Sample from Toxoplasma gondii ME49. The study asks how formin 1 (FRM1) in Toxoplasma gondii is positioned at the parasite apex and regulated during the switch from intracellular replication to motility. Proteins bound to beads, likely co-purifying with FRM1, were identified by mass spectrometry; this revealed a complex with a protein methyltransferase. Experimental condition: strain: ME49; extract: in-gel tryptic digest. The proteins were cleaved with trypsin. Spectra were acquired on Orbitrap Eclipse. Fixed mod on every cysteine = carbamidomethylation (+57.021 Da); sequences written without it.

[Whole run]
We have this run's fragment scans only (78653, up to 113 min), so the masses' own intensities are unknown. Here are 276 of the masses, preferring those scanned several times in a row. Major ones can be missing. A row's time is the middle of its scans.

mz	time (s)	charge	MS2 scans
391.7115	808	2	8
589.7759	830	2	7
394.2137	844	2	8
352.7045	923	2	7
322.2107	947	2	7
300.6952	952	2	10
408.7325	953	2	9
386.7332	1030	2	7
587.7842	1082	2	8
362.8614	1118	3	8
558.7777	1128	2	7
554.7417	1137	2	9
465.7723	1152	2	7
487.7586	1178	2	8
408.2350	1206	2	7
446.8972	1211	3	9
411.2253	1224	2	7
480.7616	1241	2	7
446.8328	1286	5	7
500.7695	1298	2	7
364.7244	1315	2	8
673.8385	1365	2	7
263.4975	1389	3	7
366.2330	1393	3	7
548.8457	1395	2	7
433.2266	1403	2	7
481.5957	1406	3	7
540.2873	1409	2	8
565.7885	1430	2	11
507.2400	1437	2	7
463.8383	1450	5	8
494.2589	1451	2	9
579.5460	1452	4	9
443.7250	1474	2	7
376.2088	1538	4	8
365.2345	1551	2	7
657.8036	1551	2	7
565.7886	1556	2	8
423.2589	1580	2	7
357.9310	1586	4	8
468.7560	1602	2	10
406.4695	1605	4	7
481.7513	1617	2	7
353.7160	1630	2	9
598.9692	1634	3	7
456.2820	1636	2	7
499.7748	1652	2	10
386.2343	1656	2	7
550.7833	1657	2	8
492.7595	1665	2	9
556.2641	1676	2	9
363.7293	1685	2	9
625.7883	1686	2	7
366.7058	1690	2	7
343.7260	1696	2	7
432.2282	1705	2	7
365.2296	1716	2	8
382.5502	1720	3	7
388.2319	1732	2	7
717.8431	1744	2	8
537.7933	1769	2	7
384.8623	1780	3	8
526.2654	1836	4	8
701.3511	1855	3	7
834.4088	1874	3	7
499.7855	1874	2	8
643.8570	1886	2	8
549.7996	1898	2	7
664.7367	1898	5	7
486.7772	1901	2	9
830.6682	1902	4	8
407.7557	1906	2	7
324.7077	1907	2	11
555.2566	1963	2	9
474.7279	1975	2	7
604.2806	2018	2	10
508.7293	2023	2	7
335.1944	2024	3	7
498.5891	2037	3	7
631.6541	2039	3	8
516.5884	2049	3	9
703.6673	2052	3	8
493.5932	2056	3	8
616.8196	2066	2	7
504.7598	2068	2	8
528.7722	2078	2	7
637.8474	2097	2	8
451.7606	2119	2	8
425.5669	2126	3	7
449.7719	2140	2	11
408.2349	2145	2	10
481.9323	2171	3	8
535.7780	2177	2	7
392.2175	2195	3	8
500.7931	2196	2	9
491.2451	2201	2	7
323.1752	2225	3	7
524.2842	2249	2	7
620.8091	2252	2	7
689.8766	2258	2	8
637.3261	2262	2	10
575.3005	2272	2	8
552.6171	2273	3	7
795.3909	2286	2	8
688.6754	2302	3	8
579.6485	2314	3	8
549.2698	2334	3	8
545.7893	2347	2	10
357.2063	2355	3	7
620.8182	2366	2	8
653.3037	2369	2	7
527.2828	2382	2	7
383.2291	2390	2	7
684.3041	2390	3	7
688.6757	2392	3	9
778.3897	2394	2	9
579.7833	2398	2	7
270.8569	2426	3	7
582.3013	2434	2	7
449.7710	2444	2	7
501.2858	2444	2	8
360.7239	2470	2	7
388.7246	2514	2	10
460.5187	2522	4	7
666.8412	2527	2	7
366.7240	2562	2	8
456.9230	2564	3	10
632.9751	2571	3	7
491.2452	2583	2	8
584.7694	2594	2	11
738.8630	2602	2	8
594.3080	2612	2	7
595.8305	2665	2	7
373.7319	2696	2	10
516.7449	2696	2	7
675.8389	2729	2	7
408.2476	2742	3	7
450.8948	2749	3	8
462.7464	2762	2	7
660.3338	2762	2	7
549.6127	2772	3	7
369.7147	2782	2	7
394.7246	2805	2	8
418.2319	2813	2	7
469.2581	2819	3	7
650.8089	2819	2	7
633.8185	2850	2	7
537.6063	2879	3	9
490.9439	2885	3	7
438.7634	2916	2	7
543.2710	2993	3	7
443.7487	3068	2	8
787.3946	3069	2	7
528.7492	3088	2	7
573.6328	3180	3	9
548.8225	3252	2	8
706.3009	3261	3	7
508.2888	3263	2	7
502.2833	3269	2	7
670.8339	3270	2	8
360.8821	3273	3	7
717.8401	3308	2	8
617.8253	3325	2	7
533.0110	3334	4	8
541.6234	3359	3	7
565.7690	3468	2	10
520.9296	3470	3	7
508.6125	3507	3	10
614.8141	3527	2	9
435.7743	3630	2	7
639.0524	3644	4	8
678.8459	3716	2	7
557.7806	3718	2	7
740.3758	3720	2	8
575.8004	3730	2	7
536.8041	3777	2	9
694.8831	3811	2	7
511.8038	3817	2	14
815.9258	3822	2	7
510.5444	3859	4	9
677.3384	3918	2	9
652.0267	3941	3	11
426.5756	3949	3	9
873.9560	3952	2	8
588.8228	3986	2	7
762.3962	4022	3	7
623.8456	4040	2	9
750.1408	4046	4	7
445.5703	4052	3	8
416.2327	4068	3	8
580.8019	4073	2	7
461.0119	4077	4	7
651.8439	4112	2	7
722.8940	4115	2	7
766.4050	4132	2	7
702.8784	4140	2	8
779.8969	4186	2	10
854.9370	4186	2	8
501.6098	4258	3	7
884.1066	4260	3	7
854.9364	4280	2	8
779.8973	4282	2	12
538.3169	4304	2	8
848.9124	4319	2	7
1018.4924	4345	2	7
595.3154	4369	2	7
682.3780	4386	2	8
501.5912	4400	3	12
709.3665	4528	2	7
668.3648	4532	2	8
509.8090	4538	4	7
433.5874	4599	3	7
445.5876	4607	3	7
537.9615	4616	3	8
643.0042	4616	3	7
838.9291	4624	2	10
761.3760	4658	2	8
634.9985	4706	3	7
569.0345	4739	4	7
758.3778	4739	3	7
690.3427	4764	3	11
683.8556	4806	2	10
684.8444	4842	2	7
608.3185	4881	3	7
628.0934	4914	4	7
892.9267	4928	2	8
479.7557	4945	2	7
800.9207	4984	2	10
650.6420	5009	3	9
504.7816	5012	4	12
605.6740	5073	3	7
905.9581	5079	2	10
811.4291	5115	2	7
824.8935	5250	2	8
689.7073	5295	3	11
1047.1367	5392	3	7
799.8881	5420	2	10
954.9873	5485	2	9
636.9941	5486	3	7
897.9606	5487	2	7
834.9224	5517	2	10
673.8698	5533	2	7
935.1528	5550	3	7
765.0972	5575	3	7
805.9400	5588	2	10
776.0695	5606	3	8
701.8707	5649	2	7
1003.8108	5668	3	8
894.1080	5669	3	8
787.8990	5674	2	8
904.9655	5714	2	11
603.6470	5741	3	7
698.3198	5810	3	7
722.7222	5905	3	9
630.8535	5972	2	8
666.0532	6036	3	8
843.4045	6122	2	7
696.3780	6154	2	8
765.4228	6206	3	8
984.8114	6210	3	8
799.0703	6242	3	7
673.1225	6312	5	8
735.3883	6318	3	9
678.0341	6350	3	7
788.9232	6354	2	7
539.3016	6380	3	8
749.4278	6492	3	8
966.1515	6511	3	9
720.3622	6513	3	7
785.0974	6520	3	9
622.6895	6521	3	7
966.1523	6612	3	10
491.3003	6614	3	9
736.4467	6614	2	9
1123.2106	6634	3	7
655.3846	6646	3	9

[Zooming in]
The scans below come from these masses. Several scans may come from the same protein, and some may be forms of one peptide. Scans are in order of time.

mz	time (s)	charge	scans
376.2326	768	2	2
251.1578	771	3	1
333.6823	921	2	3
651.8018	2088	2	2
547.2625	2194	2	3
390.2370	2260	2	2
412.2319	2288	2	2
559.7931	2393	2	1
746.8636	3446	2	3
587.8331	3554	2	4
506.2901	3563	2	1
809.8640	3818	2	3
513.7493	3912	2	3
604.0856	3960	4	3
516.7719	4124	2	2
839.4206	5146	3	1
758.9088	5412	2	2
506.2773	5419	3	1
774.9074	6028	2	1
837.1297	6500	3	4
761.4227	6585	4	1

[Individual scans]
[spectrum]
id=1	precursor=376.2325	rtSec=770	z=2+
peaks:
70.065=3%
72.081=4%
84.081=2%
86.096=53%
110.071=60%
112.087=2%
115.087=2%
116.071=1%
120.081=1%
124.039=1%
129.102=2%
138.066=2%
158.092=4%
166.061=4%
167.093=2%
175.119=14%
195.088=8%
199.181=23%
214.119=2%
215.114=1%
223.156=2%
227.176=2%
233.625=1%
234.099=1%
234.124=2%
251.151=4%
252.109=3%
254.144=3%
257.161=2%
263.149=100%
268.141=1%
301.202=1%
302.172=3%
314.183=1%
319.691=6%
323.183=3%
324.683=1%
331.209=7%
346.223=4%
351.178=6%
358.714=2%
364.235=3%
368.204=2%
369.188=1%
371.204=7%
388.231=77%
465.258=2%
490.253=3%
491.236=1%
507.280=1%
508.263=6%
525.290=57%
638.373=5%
Assigned peaks:
y1 +R 175.12
y3 +GV 331.21
y4 +G 388.23
y5 +H 525.29
y5^2 263.15
y6 +I 638.37
y6^2 319.69
b2 +LI 227.18
b3 +H 364.24
y1-NH3 158.09
y2-NH3 257.16
y3-NH3 314.18
y4-NH3 371.20
y5-NH3 508.26
b3-H2O 346.22
a2 199.18
HG-CO internal 167.09
HG internal 195.09
GGV internal 214.12
IH-CO internal 223.16
IH internal 251.15
HGG internal 252.11
HGGV internal 351.18
immonium V 72.08
immonium L/I 86.10
immonium H 110.07
immonium R-NH3 112.09
Peptide candidates:
* LIHGGVR: 0.99

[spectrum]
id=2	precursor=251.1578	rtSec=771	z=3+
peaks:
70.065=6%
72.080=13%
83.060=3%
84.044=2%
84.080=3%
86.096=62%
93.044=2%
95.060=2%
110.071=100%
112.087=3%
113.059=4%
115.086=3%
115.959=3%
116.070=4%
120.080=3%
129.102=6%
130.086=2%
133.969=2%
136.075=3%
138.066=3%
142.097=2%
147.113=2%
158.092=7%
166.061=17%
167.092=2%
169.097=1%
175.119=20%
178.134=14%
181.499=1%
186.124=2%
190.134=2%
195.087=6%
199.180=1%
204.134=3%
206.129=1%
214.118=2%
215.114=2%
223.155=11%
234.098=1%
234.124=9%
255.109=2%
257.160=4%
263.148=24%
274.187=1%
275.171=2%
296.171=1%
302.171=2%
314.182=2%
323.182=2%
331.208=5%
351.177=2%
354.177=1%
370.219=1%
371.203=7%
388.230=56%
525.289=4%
The same neutral mass as scan 1, at another charge and at about the same time. Shared peaks include scan 1's y1, y3, y4, y5 and y5^2.
Assigned peaks:
y1 +R 175.12
y2 +V 274.19
y3 +G 331.21
y4 +G 388.23
y5 +H 525.29
y5^2 263.15
y1-NH3 158.09
y2-NH3 257.16
y3-NH3 314.18
y4-H2O 370.22
y4-NH3 371.20
a2 199.18
HG-CO internal 167.09
HG internal 195.09
GGV internal 214.12
HGGV internal 351.18
immonium V 72.08
immonium L/I 86.10
immonium H 110.07
immonium R-NH3 112.09
Peptide candidates:
* LIHGGVR: 0.99

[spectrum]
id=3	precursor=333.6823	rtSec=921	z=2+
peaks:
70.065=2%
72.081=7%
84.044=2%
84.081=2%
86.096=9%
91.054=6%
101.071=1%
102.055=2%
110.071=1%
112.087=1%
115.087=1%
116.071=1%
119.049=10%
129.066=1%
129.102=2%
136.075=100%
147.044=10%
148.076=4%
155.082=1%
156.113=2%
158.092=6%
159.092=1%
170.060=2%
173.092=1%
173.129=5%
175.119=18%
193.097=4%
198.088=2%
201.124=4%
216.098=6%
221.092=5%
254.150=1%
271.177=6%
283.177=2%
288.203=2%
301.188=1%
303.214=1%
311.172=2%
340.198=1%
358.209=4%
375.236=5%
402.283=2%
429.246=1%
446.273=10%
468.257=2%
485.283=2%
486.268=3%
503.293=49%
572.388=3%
Assigned peaks: -
Peptide candidates: none found

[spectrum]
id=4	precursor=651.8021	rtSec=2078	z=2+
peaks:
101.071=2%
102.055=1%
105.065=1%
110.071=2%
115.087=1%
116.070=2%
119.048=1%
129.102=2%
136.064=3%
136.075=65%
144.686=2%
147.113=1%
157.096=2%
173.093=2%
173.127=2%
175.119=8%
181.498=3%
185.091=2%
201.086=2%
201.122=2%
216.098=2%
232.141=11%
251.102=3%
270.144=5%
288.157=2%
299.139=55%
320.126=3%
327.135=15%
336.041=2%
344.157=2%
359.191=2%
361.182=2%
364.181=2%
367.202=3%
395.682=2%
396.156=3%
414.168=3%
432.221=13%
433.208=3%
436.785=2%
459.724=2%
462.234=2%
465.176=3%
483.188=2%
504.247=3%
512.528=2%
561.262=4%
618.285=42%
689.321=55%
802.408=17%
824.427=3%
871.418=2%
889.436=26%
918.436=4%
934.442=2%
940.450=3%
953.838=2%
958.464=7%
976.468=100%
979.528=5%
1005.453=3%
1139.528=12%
Assigned peaks:
y1 +R 175.12
y2 +G 232.14
y3 +E 361.18
y4 +A 432.22
y5 +E 561.26
y6 +G 618.29
y7 +A 689.32
y8 +L 802.41
y9 +S 889.44
y10 +S 976.47
y11 +Y 1139.53
b2 +YY 327.14
b3 +S 414.17
y3-NH3 344.16
y9-H2O 871.42
y10-H2O 958.46
b3-H2O 396.16
b4-H2O 483.19
a2 299.14
EA-CO internal 173.09
SL-CO internal 173.13
EA internal 201.09
SL internal 201.12
YS internal 251.10
SSL-H2O internal 270.14
SSL internal 288.16
SSLA internal 359.19
immonium E 102.06
immonium Y 136.08
Peptide candidates:
* YYSSLAGEAEGR: 0.99

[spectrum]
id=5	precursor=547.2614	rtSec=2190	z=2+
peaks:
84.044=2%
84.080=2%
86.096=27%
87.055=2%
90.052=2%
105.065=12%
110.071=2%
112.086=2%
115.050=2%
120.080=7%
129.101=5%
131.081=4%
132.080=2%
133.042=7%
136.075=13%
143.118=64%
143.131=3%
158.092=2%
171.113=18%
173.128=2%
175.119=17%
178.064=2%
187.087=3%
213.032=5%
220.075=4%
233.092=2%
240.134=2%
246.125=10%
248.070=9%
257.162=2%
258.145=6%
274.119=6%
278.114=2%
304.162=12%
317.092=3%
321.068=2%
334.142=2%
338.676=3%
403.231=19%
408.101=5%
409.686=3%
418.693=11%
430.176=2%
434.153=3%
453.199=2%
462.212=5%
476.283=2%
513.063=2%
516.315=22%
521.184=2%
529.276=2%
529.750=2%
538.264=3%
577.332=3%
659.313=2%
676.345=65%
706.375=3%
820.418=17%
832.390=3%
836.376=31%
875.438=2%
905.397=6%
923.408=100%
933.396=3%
Assigned peaks:
y1 +R 175.12
y2 +E 304.16
y3 +V 403.23
y4 +L 516.32
y5 +C 676.35
y5^2 338.68
y6 +C 836.38
y6^2 418.69
y7 +S 923.41
y7^2 462.21
b2 +GL 171.11
b3 +S 258.15
y1-NH3 158.09
y5-NH3 659.31
y6-H2O^2 409.69
y7-H2O 905.40
y7-H2O^2 453.20
b3-H2O 240.13
a2 143.12
SC-CO internal 220.08
SC internal 248.07
CC internal 321.07
SCC internal 408.10
CCL internal 434.15
LSCC internal 521.18
immonium E-H2O 84.04
immonium L/I 86.10
immonium R-NH3 112.09
immonium C(cam) 133.04
Peptide candidates:
* GLSCCLVER: 0.99

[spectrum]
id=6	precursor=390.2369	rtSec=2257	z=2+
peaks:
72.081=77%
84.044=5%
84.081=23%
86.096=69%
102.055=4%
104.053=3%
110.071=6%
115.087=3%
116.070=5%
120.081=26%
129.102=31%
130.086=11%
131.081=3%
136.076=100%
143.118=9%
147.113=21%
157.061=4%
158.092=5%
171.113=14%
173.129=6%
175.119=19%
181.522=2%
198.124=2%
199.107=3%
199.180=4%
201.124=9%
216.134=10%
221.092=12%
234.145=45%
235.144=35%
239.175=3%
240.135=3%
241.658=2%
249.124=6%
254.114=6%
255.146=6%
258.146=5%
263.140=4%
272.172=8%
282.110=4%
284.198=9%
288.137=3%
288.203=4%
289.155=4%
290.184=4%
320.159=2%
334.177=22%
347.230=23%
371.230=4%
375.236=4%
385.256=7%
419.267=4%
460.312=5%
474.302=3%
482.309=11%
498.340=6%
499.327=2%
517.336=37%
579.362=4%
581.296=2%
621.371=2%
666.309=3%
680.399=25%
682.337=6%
Assigned peaks:
y1 +K 147.11
y2 +S 234.15
y3 +L 347.23
y4 +L 460.31
y5 +G 517.34
y6 +Y 680.40
b2 +VY 263.14
b3 +G 320.16
y1-H2O 129.10
y1-NH3 130.09
y2-H2O 216.13
y5-H2O 499.33
a2 235.14
GL-CO internal 143.12
GL internal 171.11
LS-CO internal 173.13
LS internal 201.12
YG internal 221.09
GLL internal 284.20
YGL internal 334.18
GLLS internal 371.23
immonium V 72.08
immonium K-NH3 84.08
immonium L/I 86.10
immonium Y 136.08
Peptide candidates:
* VYGLLSK: 0.99

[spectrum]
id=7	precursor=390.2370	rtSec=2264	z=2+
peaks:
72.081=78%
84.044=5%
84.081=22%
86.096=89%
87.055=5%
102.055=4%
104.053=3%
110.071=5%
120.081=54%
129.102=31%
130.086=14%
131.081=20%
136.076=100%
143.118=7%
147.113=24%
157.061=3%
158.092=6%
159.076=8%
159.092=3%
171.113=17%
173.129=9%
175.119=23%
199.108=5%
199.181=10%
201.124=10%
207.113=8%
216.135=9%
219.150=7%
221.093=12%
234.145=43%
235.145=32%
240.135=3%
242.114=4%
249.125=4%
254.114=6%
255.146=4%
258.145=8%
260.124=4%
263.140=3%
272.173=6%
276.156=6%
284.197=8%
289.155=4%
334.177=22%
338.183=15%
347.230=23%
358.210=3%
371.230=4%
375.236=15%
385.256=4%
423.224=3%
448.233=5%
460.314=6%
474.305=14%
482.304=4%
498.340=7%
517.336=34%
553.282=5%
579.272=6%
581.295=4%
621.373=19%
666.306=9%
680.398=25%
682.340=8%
The same precursor as scan 6 and at about the same time. Shared peaks include that scan's b2, y1, y2, y3, y4, y5 and y6.
Assigned peaks:
y1 +K 147.11
y2 +S 234.15
y3 +L 347.23
y4 +L 460.31
y5 +G 517.34
y6 +Y 680.40
b2 +VY 263.14
y1-H2O 129.10
y1-NH3 130.09
y2-H2O 216.14
a2 235.15
GL-CO internal 143.12
GL internal 171.11
LS-CO internal 173.13
LS internal 201.12
YG internal 221.09
GLL internal 284.20
YGL internal 334.18
GLLS internal 371.23
immonium V 72.08
immonium K-NH3 84.08
immonium L/I 86.10
immonium Y 136.08
Peptide candidates:
* VYGLLSK: 0.99

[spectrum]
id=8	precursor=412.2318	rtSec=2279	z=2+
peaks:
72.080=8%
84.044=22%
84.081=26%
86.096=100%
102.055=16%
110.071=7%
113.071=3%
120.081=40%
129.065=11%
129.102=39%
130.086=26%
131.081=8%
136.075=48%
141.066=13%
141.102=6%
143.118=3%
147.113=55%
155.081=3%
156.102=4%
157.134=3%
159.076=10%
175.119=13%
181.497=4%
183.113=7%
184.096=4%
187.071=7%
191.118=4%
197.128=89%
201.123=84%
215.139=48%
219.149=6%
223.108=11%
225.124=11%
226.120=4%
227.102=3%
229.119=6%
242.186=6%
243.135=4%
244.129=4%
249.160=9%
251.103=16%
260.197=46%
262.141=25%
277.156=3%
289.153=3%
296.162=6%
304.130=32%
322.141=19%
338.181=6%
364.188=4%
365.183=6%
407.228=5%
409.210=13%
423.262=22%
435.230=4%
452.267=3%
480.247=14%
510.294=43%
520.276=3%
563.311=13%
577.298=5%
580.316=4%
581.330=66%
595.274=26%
Assigned peaks:
y1 +K 147.11
y2 +L 260.20
y3 +Y 423.26
y4 +S 510.29
y5 +A 581.33
b2 +EL 243.14
y1-H2O 129.10
y1-NH3 130.09
y2-H2O 242.19
b2-H2O 225.12
b3-H2O 296.16
a1 102.06
a2 215.14
AS-CO internal 131.08
AS-H2O internal 141.07
AS internal 159.08
SY-CO internal 223.11
YL-CO internal 249.16
SY internal 251.10
YL internal 277.16
ASY-H2O internal 304.13
ASY internal 322.14
SYL internal 364.19
immonium E-H2O 84.04
immonium K-NH3 84.08
immonium L/I 86.10
immonium Y 136.08
Peptide candidates:
* ELASYLK: 0.98

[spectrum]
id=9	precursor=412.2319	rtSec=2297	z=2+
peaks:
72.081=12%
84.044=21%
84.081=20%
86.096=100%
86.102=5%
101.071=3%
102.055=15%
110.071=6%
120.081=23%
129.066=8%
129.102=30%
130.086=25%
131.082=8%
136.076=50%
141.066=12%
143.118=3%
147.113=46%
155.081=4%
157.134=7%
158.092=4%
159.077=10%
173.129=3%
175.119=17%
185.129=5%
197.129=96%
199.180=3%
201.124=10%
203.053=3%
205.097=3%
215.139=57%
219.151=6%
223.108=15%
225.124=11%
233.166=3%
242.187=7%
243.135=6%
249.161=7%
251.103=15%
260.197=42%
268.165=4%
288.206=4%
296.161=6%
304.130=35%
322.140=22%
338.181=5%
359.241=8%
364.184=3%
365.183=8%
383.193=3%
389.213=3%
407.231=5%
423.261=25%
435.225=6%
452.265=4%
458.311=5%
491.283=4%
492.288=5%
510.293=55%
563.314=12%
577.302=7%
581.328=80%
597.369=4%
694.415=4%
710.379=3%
The same precursor as scan 8 and at about the same time. Recurring here: that scan's b2, y1, y2, y3, y4 and y5.
Assigned peaks:
y1 +K 147.11
y2 +L 260.20
y3 +Y 423.26
y4 +S 510.29
y5 +A 581.33
y6 +L 694.42
b2 +EL 243.14
y1-H2O 129.10
y1-NH3 130.09
y2-H2O 242.19
y4-H2O 492.29
y5-H2O 563.31
b2-H2O 225.12
b3-H2O 296.16
b4-H2O 383.19
a1 102.06
a2 215.14
AS-CO internal 131.08
AS-H2O internal 141.07
LA-CO internal 157.13
AS internal 159.08
LA internal 185.13
SY-CO internal 223.11
SY internal 251.10
ASY-H2O internal 304.13
ASY internal 322.14
SYL internal 364.18
LASY internal 435.23
immonium E-H2O 84.04
immonium K-NH3 84.08
immonium L/I 86.10
immonium Y 136.08
Peptide candidates:
* ELASYLK: 0.99

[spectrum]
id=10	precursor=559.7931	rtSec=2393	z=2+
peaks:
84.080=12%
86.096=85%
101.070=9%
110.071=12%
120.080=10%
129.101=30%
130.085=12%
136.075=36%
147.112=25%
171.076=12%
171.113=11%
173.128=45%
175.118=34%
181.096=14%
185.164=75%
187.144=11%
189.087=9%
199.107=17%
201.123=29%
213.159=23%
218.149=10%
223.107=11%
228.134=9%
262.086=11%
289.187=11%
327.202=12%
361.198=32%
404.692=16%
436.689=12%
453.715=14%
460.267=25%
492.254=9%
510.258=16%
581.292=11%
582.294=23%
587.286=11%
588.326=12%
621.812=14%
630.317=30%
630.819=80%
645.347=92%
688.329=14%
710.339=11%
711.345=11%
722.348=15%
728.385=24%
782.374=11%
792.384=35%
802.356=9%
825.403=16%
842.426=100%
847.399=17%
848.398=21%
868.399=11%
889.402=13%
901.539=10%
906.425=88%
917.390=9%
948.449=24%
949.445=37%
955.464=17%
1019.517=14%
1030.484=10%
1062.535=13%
Assigned peaks:
y1 +R 175.12
y2 +W 361.20
y3 +V 460.27
y4 +Q 588.33
y5 +G 645.35
y6 +M[+15.9949] 792.38
y7 +N 906.43
y7^2 453.72
y8 +L 1019.52
y8^2 510.26
b2 +VL 213.16
b3 +N 327.20
y6-CH4SO 728.39
y7-CH4SO 842.43
y7-NH3 889.40
a2 185.16
immonium L/I 86.10
immonium Q 101.07
Peptide candidates:
* VLNM[+15.9949]GQVWR: 0.99

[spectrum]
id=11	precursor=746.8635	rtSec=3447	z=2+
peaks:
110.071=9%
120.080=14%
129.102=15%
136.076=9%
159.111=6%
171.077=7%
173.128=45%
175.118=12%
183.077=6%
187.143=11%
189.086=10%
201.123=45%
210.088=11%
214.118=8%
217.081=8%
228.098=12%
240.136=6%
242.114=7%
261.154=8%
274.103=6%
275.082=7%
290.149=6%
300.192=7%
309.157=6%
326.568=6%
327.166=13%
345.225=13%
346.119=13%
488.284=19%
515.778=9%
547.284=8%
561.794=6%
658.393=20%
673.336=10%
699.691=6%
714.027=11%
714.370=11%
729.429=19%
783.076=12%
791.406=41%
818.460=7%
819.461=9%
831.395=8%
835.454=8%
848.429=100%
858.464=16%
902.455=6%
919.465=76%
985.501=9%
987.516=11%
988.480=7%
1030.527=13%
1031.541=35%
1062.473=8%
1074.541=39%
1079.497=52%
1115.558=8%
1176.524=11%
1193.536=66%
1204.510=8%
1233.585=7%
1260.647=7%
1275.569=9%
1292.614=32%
Assigned peaks:
y1 +R 175.12
y3 +AV 345.23
y5 +SD 547.28
y7 +PF 791.41
y8 +G 848.43
y9 +A 919.47
y10 +C 1079.50
y11 +N 1193.54
y12 +V 1292.61
b2 +TV 201.12
b3 +V 300.19
y8-NH3 831.40
y10-NH3 1062.47
y11-NH3 1176.52
y12-NH3 1275.57
a2 173.13
VN internal 214.12
SDA internal 274.10
NC internal 275.08
NCA internal 346.12
immonium F 120.08
Peptide candidates:
* TVVNCAGPFSDAVR: 0.99

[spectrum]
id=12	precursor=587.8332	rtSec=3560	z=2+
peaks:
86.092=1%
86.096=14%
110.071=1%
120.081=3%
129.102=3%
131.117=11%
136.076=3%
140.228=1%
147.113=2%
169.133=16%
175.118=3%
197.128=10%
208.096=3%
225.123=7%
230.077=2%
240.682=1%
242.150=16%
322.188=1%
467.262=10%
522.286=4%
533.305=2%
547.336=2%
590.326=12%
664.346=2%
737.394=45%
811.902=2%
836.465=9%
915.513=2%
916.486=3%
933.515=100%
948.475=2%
Assigned peaks:
y1 +R 175.12
y5 533.31
y6 +G 590.33
y7 +F 737.39
y8 +V 836.47
y9 +P 933.52
y9^2 467.26
b2 +LQ 242.15
y9-H2O 915.51
y9-NH3 916.49
y10-H2O^2 522.29
b2-NH3 225.12
PV-CO internal 169.13
PV internal 197.13
immonium L/I 86.10
immonium F 120.08
Peptide candidates:
* LQPVFGGTSLR: 0.99

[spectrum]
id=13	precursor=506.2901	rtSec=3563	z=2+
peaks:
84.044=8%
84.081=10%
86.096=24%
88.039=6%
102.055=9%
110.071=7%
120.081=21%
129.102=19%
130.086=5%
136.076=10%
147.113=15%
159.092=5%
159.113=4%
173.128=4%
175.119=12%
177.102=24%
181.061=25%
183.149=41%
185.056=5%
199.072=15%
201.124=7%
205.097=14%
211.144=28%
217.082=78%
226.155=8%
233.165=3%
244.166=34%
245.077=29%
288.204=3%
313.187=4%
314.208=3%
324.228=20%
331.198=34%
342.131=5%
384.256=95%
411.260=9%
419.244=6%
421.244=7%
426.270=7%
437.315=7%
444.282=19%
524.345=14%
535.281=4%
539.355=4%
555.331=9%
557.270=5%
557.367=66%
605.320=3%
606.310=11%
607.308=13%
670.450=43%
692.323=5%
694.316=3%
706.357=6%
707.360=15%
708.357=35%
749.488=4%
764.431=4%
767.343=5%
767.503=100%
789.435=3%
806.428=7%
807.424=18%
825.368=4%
Assigned peaks:
y1 +K 147.11
y2 +P 244.17
y3 +S 331.20
y4 +L 444.28
y5 +L 557.37
y6 +L 670.45
y7 +P 767.50
y7^2 384.26
b2 +DE 245.08
b3 +P 342.13
y1-H2O 129.10
y1-NH3 130.09
y2-H2O 226.16
y3-H2O 313.19
y4-H2O 426.27
y5-H2O 539.36
y7-H2O 749.49
a1 88.04
a2 217.08
LS-CO internal 173.13
PL-CO internal 183.15
LS internal 201.12
PL internal 211.14
LLS internal 314.21
PLL internal 324.23
LLSP internal 411.26
PLLL internal 437.32
PLLLS internal 524.35
immonium E-H2O 84.04
immonium K-NH3 84.08
immonium L/I 86.10
immonium E 102.06
Peptide candidates:
* DEPLLLSPK: 0.99

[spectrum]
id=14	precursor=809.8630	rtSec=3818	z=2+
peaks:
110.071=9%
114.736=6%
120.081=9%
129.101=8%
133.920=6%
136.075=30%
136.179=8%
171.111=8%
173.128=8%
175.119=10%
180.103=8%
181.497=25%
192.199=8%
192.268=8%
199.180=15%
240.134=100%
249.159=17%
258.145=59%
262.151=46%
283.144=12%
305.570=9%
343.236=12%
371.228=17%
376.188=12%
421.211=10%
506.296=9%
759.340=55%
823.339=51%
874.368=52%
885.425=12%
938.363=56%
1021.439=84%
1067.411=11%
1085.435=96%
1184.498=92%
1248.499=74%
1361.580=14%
Assigned peaks:
y1 +R 175.12
y2 +S 262.15
y7 823.34
y8 +D 938.36
y9 +F 1085.44
y10 +Y 1248.50
y11 +L 1361.58
b3 +GSL 258.15
b4 +L 371.23
y7-CH4SO 759.34
y8-CH4SO 874.37
y9-CH4SO 1021.44
y10-CH4SO 1184.50
b3-H2O 240.13
a4 343.24
immonium F 120.08
immonium Y 136.08
Peptide candidates:
* GSLLYFDGQM[+15.9949]NDSR: 0.99

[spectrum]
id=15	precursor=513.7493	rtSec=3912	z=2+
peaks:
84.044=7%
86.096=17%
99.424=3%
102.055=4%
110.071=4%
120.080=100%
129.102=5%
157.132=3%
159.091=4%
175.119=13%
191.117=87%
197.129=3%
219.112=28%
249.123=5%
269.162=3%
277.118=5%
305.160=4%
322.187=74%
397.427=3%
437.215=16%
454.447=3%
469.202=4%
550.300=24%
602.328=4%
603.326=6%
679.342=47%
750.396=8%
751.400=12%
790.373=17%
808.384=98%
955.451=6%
Assigned peaks:
y1 +R 175.12
y2 +F 322.19
y3 +D 437.22
y4 +L 550.30
y5 +E 679.34
y6 +E 808.38
y7 +F 955.45
b2 +AF 219.11
y2-NH3 305.16
y6-H2O 790.37
a2 191.12
FE-CO internal 249.12
FE internal 277.12
immonium E-H2O 84.04
immonium L/I 86.10
immonium E 102.06
immonium F 120.08
Peptide candidates:
* AFEELDFR: 0.99

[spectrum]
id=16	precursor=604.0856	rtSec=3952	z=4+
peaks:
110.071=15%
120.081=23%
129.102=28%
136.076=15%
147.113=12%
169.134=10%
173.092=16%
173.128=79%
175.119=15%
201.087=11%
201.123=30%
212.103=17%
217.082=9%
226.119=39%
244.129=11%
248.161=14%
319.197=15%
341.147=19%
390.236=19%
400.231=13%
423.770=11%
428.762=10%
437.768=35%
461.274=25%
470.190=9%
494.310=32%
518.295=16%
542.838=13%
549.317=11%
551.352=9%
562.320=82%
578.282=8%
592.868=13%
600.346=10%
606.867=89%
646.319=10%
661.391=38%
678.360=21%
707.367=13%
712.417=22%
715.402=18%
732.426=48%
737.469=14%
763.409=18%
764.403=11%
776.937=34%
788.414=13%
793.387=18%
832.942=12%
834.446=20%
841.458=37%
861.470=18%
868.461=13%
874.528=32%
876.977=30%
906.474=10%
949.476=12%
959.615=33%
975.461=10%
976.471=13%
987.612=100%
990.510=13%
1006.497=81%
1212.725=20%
Assigned peaks:
y1 +K 147.11
y2 +T 248.16
y3 +A 319.20
y4 +A 390.24
y5 +A 461.27
y6 +T 562.32
y7 +V 661.39
y8 +A 732.43
y9 +E 861.47
y10 +E 990.51
b7 737.47
b8 +H 874.53
b8^2 437.77
b9 +I 987.61
b9^2 494.31
b10^2 +P 542.84
b11 +Q 1212.73
b11^2 606.87
b13^2 +PN 712.42
b14^2 +E 776.94
b14^3 518.30
b15^2 +E 841.46
b16^2 +A 876.98
y1-H2O 129.10
y8-NH3 715.40
b8-H2O^2 428.76
b15-NH3^2 832.94
b16-NH3^2 868.46
a9 959.62
TA internal 173.09
IS-CO internal 173.13
EA internal 201.09
IS internal 201.12
PN internal 212.10
PQ internal 226.12
TAA internal 244.13
PNE internal 341.15
PNEE internal 470.19
immonium H 110.07
Peptide candidates:
* GIRPLISHIPQPNEEAVTAAATK: 0.99

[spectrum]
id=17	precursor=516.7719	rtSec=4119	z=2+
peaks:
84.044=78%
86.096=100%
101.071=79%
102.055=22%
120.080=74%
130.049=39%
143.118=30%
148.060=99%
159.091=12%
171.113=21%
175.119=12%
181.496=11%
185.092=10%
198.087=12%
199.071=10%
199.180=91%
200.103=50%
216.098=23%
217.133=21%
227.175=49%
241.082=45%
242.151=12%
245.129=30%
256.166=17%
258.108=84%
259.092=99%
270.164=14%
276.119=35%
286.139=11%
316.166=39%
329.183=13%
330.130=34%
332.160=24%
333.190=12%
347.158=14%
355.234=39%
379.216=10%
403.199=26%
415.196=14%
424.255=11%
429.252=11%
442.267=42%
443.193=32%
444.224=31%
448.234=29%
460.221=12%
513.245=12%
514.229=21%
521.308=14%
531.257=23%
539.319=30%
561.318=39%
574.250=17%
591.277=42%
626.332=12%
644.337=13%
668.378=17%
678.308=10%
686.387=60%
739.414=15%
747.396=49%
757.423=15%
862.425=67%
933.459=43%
Assigned peaks:
y1 +E 148.06
y2 +Q 276.12
y3 +A 347.16
y5 +PF 591.28
y6 +S 678.31
b2 +IL 227.18
b3 +Q 355.23
b4 +S 442.27
b5 +P 539.32
b6 +F 686.39
b7 +A 757.42
y1-H2O 130.05
y2-H2O 258.11
y2-NH3 259.09
y3-NH3 330.13
y5-NH3 574.25
b4-H2O 424.26
b5-H2O 521.31
b6-H2O 668.38
b7-H2O 739.41
a2 199.18
SP internal 185.09
QS-H2O internal 198.09
AQ internal 200.10
QS internal 216.10
PF-CO internal 217.13
LQ internal 242.15
PF internal 245.13
PFA internal 316.17
LQS internal 329.18
SPF internal 332.16
SPFA internal 403.20
PFAQ internal 444.22
QSPF internal 460.22
immonium E-H2O 84.04
immonium L/I 86.10
immonium Q 101.07
immonium E 102.06
immonium F 120.08
Peptide candidates:
* ILQSPFAQE: 0.99

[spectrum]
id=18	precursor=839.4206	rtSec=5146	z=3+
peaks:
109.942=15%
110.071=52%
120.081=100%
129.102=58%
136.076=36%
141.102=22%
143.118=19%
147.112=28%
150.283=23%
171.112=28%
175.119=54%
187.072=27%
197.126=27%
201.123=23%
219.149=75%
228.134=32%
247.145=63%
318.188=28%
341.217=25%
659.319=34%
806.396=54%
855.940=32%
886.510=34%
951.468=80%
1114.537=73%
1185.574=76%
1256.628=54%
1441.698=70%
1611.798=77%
Assigned peaks:
y1 +K 147.11
y8 951.47
y9 +Y 1114.54
y10 +A 1185.57
y11 +A 1256.63
y14 +GGA 1441.70
y16 +GL 1611.80
y17^2 +V 855.94
b2 +VF 247.15
b3 +A 318.19
b8 806.40
y1-H2O 129.10
a2 219.15
GL-CO internal 143.12
GL internal 171.11
GLG internal 228.13
AGLV internal 341.22
immonium H 110.07
immonium F 120.08
immonium Y 136.08
Peptide candidates:
* VFACSAGLVGLGGAAAYGGLYYNHK: 0.90

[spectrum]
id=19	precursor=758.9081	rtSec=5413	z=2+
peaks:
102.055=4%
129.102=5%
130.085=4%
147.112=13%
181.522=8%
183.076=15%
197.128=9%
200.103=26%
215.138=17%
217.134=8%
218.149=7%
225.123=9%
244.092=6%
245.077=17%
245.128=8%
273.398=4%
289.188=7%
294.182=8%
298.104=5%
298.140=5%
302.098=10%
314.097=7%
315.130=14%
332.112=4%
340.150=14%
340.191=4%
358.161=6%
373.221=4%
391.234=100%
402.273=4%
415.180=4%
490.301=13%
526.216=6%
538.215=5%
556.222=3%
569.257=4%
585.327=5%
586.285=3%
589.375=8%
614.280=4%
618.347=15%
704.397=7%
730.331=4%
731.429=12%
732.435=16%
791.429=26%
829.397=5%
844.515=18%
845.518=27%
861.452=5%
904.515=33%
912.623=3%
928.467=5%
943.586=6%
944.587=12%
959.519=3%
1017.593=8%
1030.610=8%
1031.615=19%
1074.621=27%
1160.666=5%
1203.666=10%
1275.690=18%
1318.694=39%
Assigned peaks:
y1 +K 147.11
y2 +A 218.15
y3 +A 289.19
y4 +I 402.27
y6 +SE 618.35
y7 +L 731.43
y8 +L 844.52
y9 +V 943.59
y10 +S 1030.61
b3 +ELD 358.16
y1-H2O 129.10
y1-NH3 130.09
b2-H2O 225.12
b3-H2O 340.15
b5-H2O 556.22
a1 102.06
a2 215.14
Peptide candidates:
* ELDESVLLSEIAAK: 0.99

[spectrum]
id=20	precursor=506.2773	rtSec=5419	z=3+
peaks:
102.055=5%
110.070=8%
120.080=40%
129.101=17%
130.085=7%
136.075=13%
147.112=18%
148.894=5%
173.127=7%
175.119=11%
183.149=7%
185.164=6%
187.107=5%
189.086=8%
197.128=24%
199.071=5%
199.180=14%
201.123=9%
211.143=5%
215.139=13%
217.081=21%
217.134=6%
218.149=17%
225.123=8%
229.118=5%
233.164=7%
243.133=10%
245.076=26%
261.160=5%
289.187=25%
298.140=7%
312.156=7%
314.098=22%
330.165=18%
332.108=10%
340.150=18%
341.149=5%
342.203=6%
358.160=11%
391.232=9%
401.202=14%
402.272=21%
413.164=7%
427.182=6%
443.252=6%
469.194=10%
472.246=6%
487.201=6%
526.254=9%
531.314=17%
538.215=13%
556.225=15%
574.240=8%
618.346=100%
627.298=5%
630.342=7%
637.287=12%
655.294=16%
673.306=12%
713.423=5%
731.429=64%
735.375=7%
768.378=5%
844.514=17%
The same neutral mass as scan 19, at another charge and at about the same time. Recurring here: scan 19's b3, y1, y2, y3, y4, y6, y7 and y8.
Assigned peaks:
y1 +K 147.11
y2 +A 218.15
y3 +A 289.19
y4 +I 402.27
y5 +E 531.31
y6 +S 618.35
y7 +L 731.43
y8 +L 844.51
b2 +EL 243.13
b3 +D 358.16
b4 +E 487.20
b5 +S 574.24
b6 +V 673.31
y1-H2O 129.10
y1-NH3 130.09
y2-NH3 201.12
y7-H2O 713.42
b2-H2O 225.12
b3-H2O 340.15
b4-H2O 469.19
b5-H2O 556.23
b6-H2O 655.29
b7-H2O 768.38
a1 102.06
a2 215.14
a3 330.17
SV internal 187.11
ES-CO internal 189.09
ES-H2O internal 199.07
ES internal 217.08
LD internal 229.12
DE internal 245.08
DES-H2O internal 314.10
DES internal 332.11
SEIA internal 401.20
LLSE internal 443.25
Peptide candidates:
* ELDESVLLSEIAAK: 0.99

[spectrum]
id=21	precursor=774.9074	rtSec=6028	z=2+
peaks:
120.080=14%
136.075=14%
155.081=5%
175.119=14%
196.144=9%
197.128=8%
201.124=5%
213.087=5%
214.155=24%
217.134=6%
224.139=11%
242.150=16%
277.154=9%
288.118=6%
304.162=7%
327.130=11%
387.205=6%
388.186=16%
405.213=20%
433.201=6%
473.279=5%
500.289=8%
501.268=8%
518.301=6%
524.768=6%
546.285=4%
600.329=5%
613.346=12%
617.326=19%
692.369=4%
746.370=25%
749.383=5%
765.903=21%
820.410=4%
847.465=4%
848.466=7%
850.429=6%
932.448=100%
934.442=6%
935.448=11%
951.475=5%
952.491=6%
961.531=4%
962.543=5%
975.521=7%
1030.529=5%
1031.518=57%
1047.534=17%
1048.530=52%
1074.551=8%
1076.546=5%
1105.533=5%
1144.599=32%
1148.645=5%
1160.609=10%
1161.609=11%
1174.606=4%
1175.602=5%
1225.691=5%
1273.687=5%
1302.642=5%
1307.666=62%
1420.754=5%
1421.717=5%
Assigned peaks:
y1 +R 175.12
y2 +E 304.16
y3 +E 433.20
y4 +L 546.29
y5 +A 617.33
y6 +E 746.37
y7 +W 932.45
y8 +V 1031.52
y9 +L 1144.60
y10 +Y 1307.67
y11 +L 1420.75
b2 +QL 242.15
b3 +Y 405.21
b4 +L 518.30
b2-H2O 224.14
b3-H2O 387.21
b3-NH3 388.19
b4-H2O 500.29
b4-NH3 501.27
a2 214.16
precursor-H2O^2 765.90
LY internal 277.15
immonium Y 136.08
Peptide candidates:
* QLYLVWEALEER: 0.99
Apparently also in the isolation window: TEHPQPPFLLLPTTGCLMIR/3 at m/z 774.41, with y6 749.38, y7 850.43, b8 934.44, y8 951.48, y9 1048.53, b10 1160.61, y10 1161.61, b11 1273.69

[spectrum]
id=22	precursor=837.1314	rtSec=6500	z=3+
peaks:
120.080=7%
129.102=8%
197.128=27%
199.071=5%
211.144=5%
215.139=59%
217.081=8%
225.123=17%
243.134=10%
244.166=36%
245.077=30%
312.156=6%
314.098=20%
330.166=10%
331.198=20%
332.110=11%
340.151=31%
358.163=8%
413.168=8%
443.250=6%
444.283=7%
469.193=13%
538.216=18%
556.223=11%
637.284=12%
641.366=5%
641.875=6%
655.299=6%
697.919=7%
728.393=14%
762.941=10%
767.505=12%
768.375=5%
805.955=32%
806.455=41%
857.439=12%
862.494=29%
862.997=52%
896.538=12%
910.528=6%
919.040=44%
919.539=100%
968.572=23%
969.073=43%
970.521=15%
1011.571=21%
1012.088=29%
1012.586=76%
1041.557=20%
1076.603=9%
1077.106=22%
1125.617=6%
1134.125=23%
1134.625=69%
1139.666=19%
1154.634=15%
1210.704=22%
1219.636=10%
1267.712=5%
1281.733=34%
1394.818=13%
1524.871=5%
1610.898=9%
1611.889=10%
Against scan 20, this peptide measures about 992.56 Da heavier. Recurring here: that scan's b2 and b3. Shifted by that mass: scan 20's y1 to 1139.67 (y10 here), y2 to 1210.70 (y11 here), y3 to 1281.73 (y12 here), y4 to 1394.82 (y13 here), y6 to 1610.90 (y15 here).
Assigned peaks:
y2 +PK 244.17
y3 +S 331.20
y4 +L 444.28
y7 +PLL 767.51
y8 +E 896.54
y9 +D 1011.57
y10 +K 1139.67
y11 +A 1210.70
y12 +A 1281.73
y12^2 641.37
y13 +I 1394.82
y13^2 697.92
y15 +SE 1610.90
y15^2 805.96
y16^2 +L 862.49
y17^2 +L 919.04
y18^2 +V 968.57
y19^2 +S 1012.09
y20^2 +E 1076.60
y21^2 +D 1134.13
b2 +EL 243.13
b3 +D 358.16
y1-H2O 129.10
y17-NH3^2 910.53
y21-NH3^2 1125.62
b2-H2O 225.12
b3-H2O 340.15
b4-H2O 469.19
b5-H2O 556.22
b6-H2O 655.30
b7-H2O 768.38
a2 215.14
a3 330.17
ES-H2O internal 199.07
PL internal 211.14
ES internal 217.08
DE internal 245.08
DES-H2O internal 314.10
DES internal 332.11
LLSE internal 443.25
y15^2 13C 806.46
y16^2 13C 863.00
y18^2 13C 969.07
y15 13C 1611.89
Peptide candidates:
* ELDESVLLSEIAAKDEPLLLSPK: 0.90

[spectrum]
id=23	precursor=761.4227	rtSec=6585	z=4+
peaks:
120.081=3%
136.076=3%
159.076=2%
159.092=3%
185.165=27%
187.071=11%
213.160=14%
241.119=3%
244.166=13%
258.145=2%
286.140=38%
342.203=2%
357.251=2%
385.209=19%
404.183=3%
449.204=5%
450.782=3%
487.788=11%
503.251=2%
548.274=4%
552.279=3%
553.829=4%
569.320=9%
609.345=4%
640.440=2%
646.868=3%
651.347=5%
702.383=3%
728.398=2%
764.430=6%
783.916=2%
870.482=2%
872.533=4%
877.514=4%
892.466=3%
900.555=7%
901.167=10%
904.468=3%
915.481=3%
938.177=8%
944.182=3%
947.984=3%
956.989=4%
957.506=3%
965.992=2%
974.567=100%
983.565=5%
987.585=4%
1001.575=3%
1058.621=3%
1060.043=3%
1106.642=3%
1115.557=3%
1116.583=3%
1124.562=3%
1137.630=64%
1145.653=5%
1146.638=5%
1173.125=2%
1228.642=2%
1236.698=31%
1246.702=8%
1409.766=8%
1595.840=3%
Assigned peaks:
y2 +PK 244.17
y3 +L 357.25
y6 +GLL 640.44
y8 +PY 900.56
y8^2 450.78
y9 +S 987.59
y10 +A 1058.62
y11 +S 1145.65
y12 +T 1246.70
y13 +Y 1409.77
y14 +W 1595.84
y16^2 +PH 915.48
y20^2 1146.64
y25^3 901.17
y26^3 +E 944.18
b2 +LV 213.16
b3 +E 342.20
b10 1001.58
y20-H2O^2 1137.63
b9-H2O 870.48
b10-H2O 983.57
a2 185.17
immonium Y 136.08
immonium W 159.09
Peptide candidates:
* LVEPAAGIHIVLPHWYTSASPYGLLLPK: 0.99

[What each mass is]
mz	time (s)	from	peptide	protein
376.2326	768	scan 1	LIHGGVR	Glycerol-3-phosphate dehydrogenase (S8GML9)
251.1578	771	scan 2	LIHGGVR	Glycerol-3-phosphate dehydrogenase (S8GML9)
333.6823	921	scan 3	no label	-
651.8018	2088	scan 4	YYSSLAGEAEGR	Glycerol-3-phosphate dehydrogenase (S8GML9)
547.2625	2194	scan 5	GLSCCLVER	Glycerol-3-phosphate dehydrogenase (S8GML9)
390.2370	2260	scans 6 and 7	VYGLLSK	Glycerol-3-phosphate dehydrogenase (S8GML9)
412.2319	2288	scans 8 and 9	ELASYLK	Glycerol-3-phosphate dehydrogenase (S8GML9)
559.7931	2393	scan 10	VLNM[+15.9949]GQVWR	Transmembrane protein (A0A7J6KC31)
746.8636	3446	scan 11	TVVNCAGPFSDAVR	Glycerol-3-phosphate dehydrogenase (S8GML9)
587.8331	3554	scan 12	LQPVFGGTSLR	Transmembrane protein (A0A7J6KC31)
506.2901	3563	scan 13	DEPLLLSPK	Transmembrane protein (A0A7J6KC31)
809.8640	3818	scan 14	GSLLYFDGQM[+15.9949]NDSR	Glycerol-3-phosphate dehydrogenase (S8GML9)
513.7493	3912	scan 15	AFEELDFR	Glycerol-3-phosphate dehydrogenase (S8GML9)
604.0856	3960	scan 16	GIRPLISHIPQPNEEAVTAAATK	Glycerol-3-phosphate dehydrogenase (S8GML9)
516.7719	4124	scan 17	ILQSPFAQE	Transmembrane protein (A0A7J6KC31)
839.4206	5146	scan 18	VFACSAGLVGLGGAAAYGGLYYNHK	Glycerol-3-phosphate dehydrogenase (S8GML9)
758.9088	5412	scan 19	ELDESVLLSEIAAK	Transmembrane protein (A0A7J6KC31)
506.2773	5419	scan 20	ELDESVLLSEIAAK	Transmembrane protein (A0A7J6KC31)
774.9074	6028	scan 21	QLYLVWEALEER	Glycerol-3-phosphate dehydrogenase (S8GML9)
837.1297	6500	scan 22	ELDESVLLSEIAAKDEPLLLSPK	Transmembrane protein (A0A7J6KC31)
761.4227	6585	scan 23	LVEPAAGIHIVLPHWYTSASPYGLLLPK	Glycerol-3-phosphate dehydrogenase (S8GML9)

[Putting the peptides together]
- Scans 1, 2, 4, 5, 6, 7, 8, 9, 11, 14, 15, 16, 18, 21 and 23: 12 peptides of Glycerol-3-phosphate dehydrogenase (TGME49_263730, S8GML9). These scans cover residues 7-31, 41-52, 94-102, 116-122, 127-146, 181-187, 221-234, 294-307, 317-344, 388-394 and 410-432 of its 653 residues.
- Scans 10, 12, 13, 17, 19, 20 and 22: 6 peptides of Transmembrane protein (TGRH88_017020, A0A7J6KC31). These scans cover residues 644-675 and 719-738 of its 738 residues.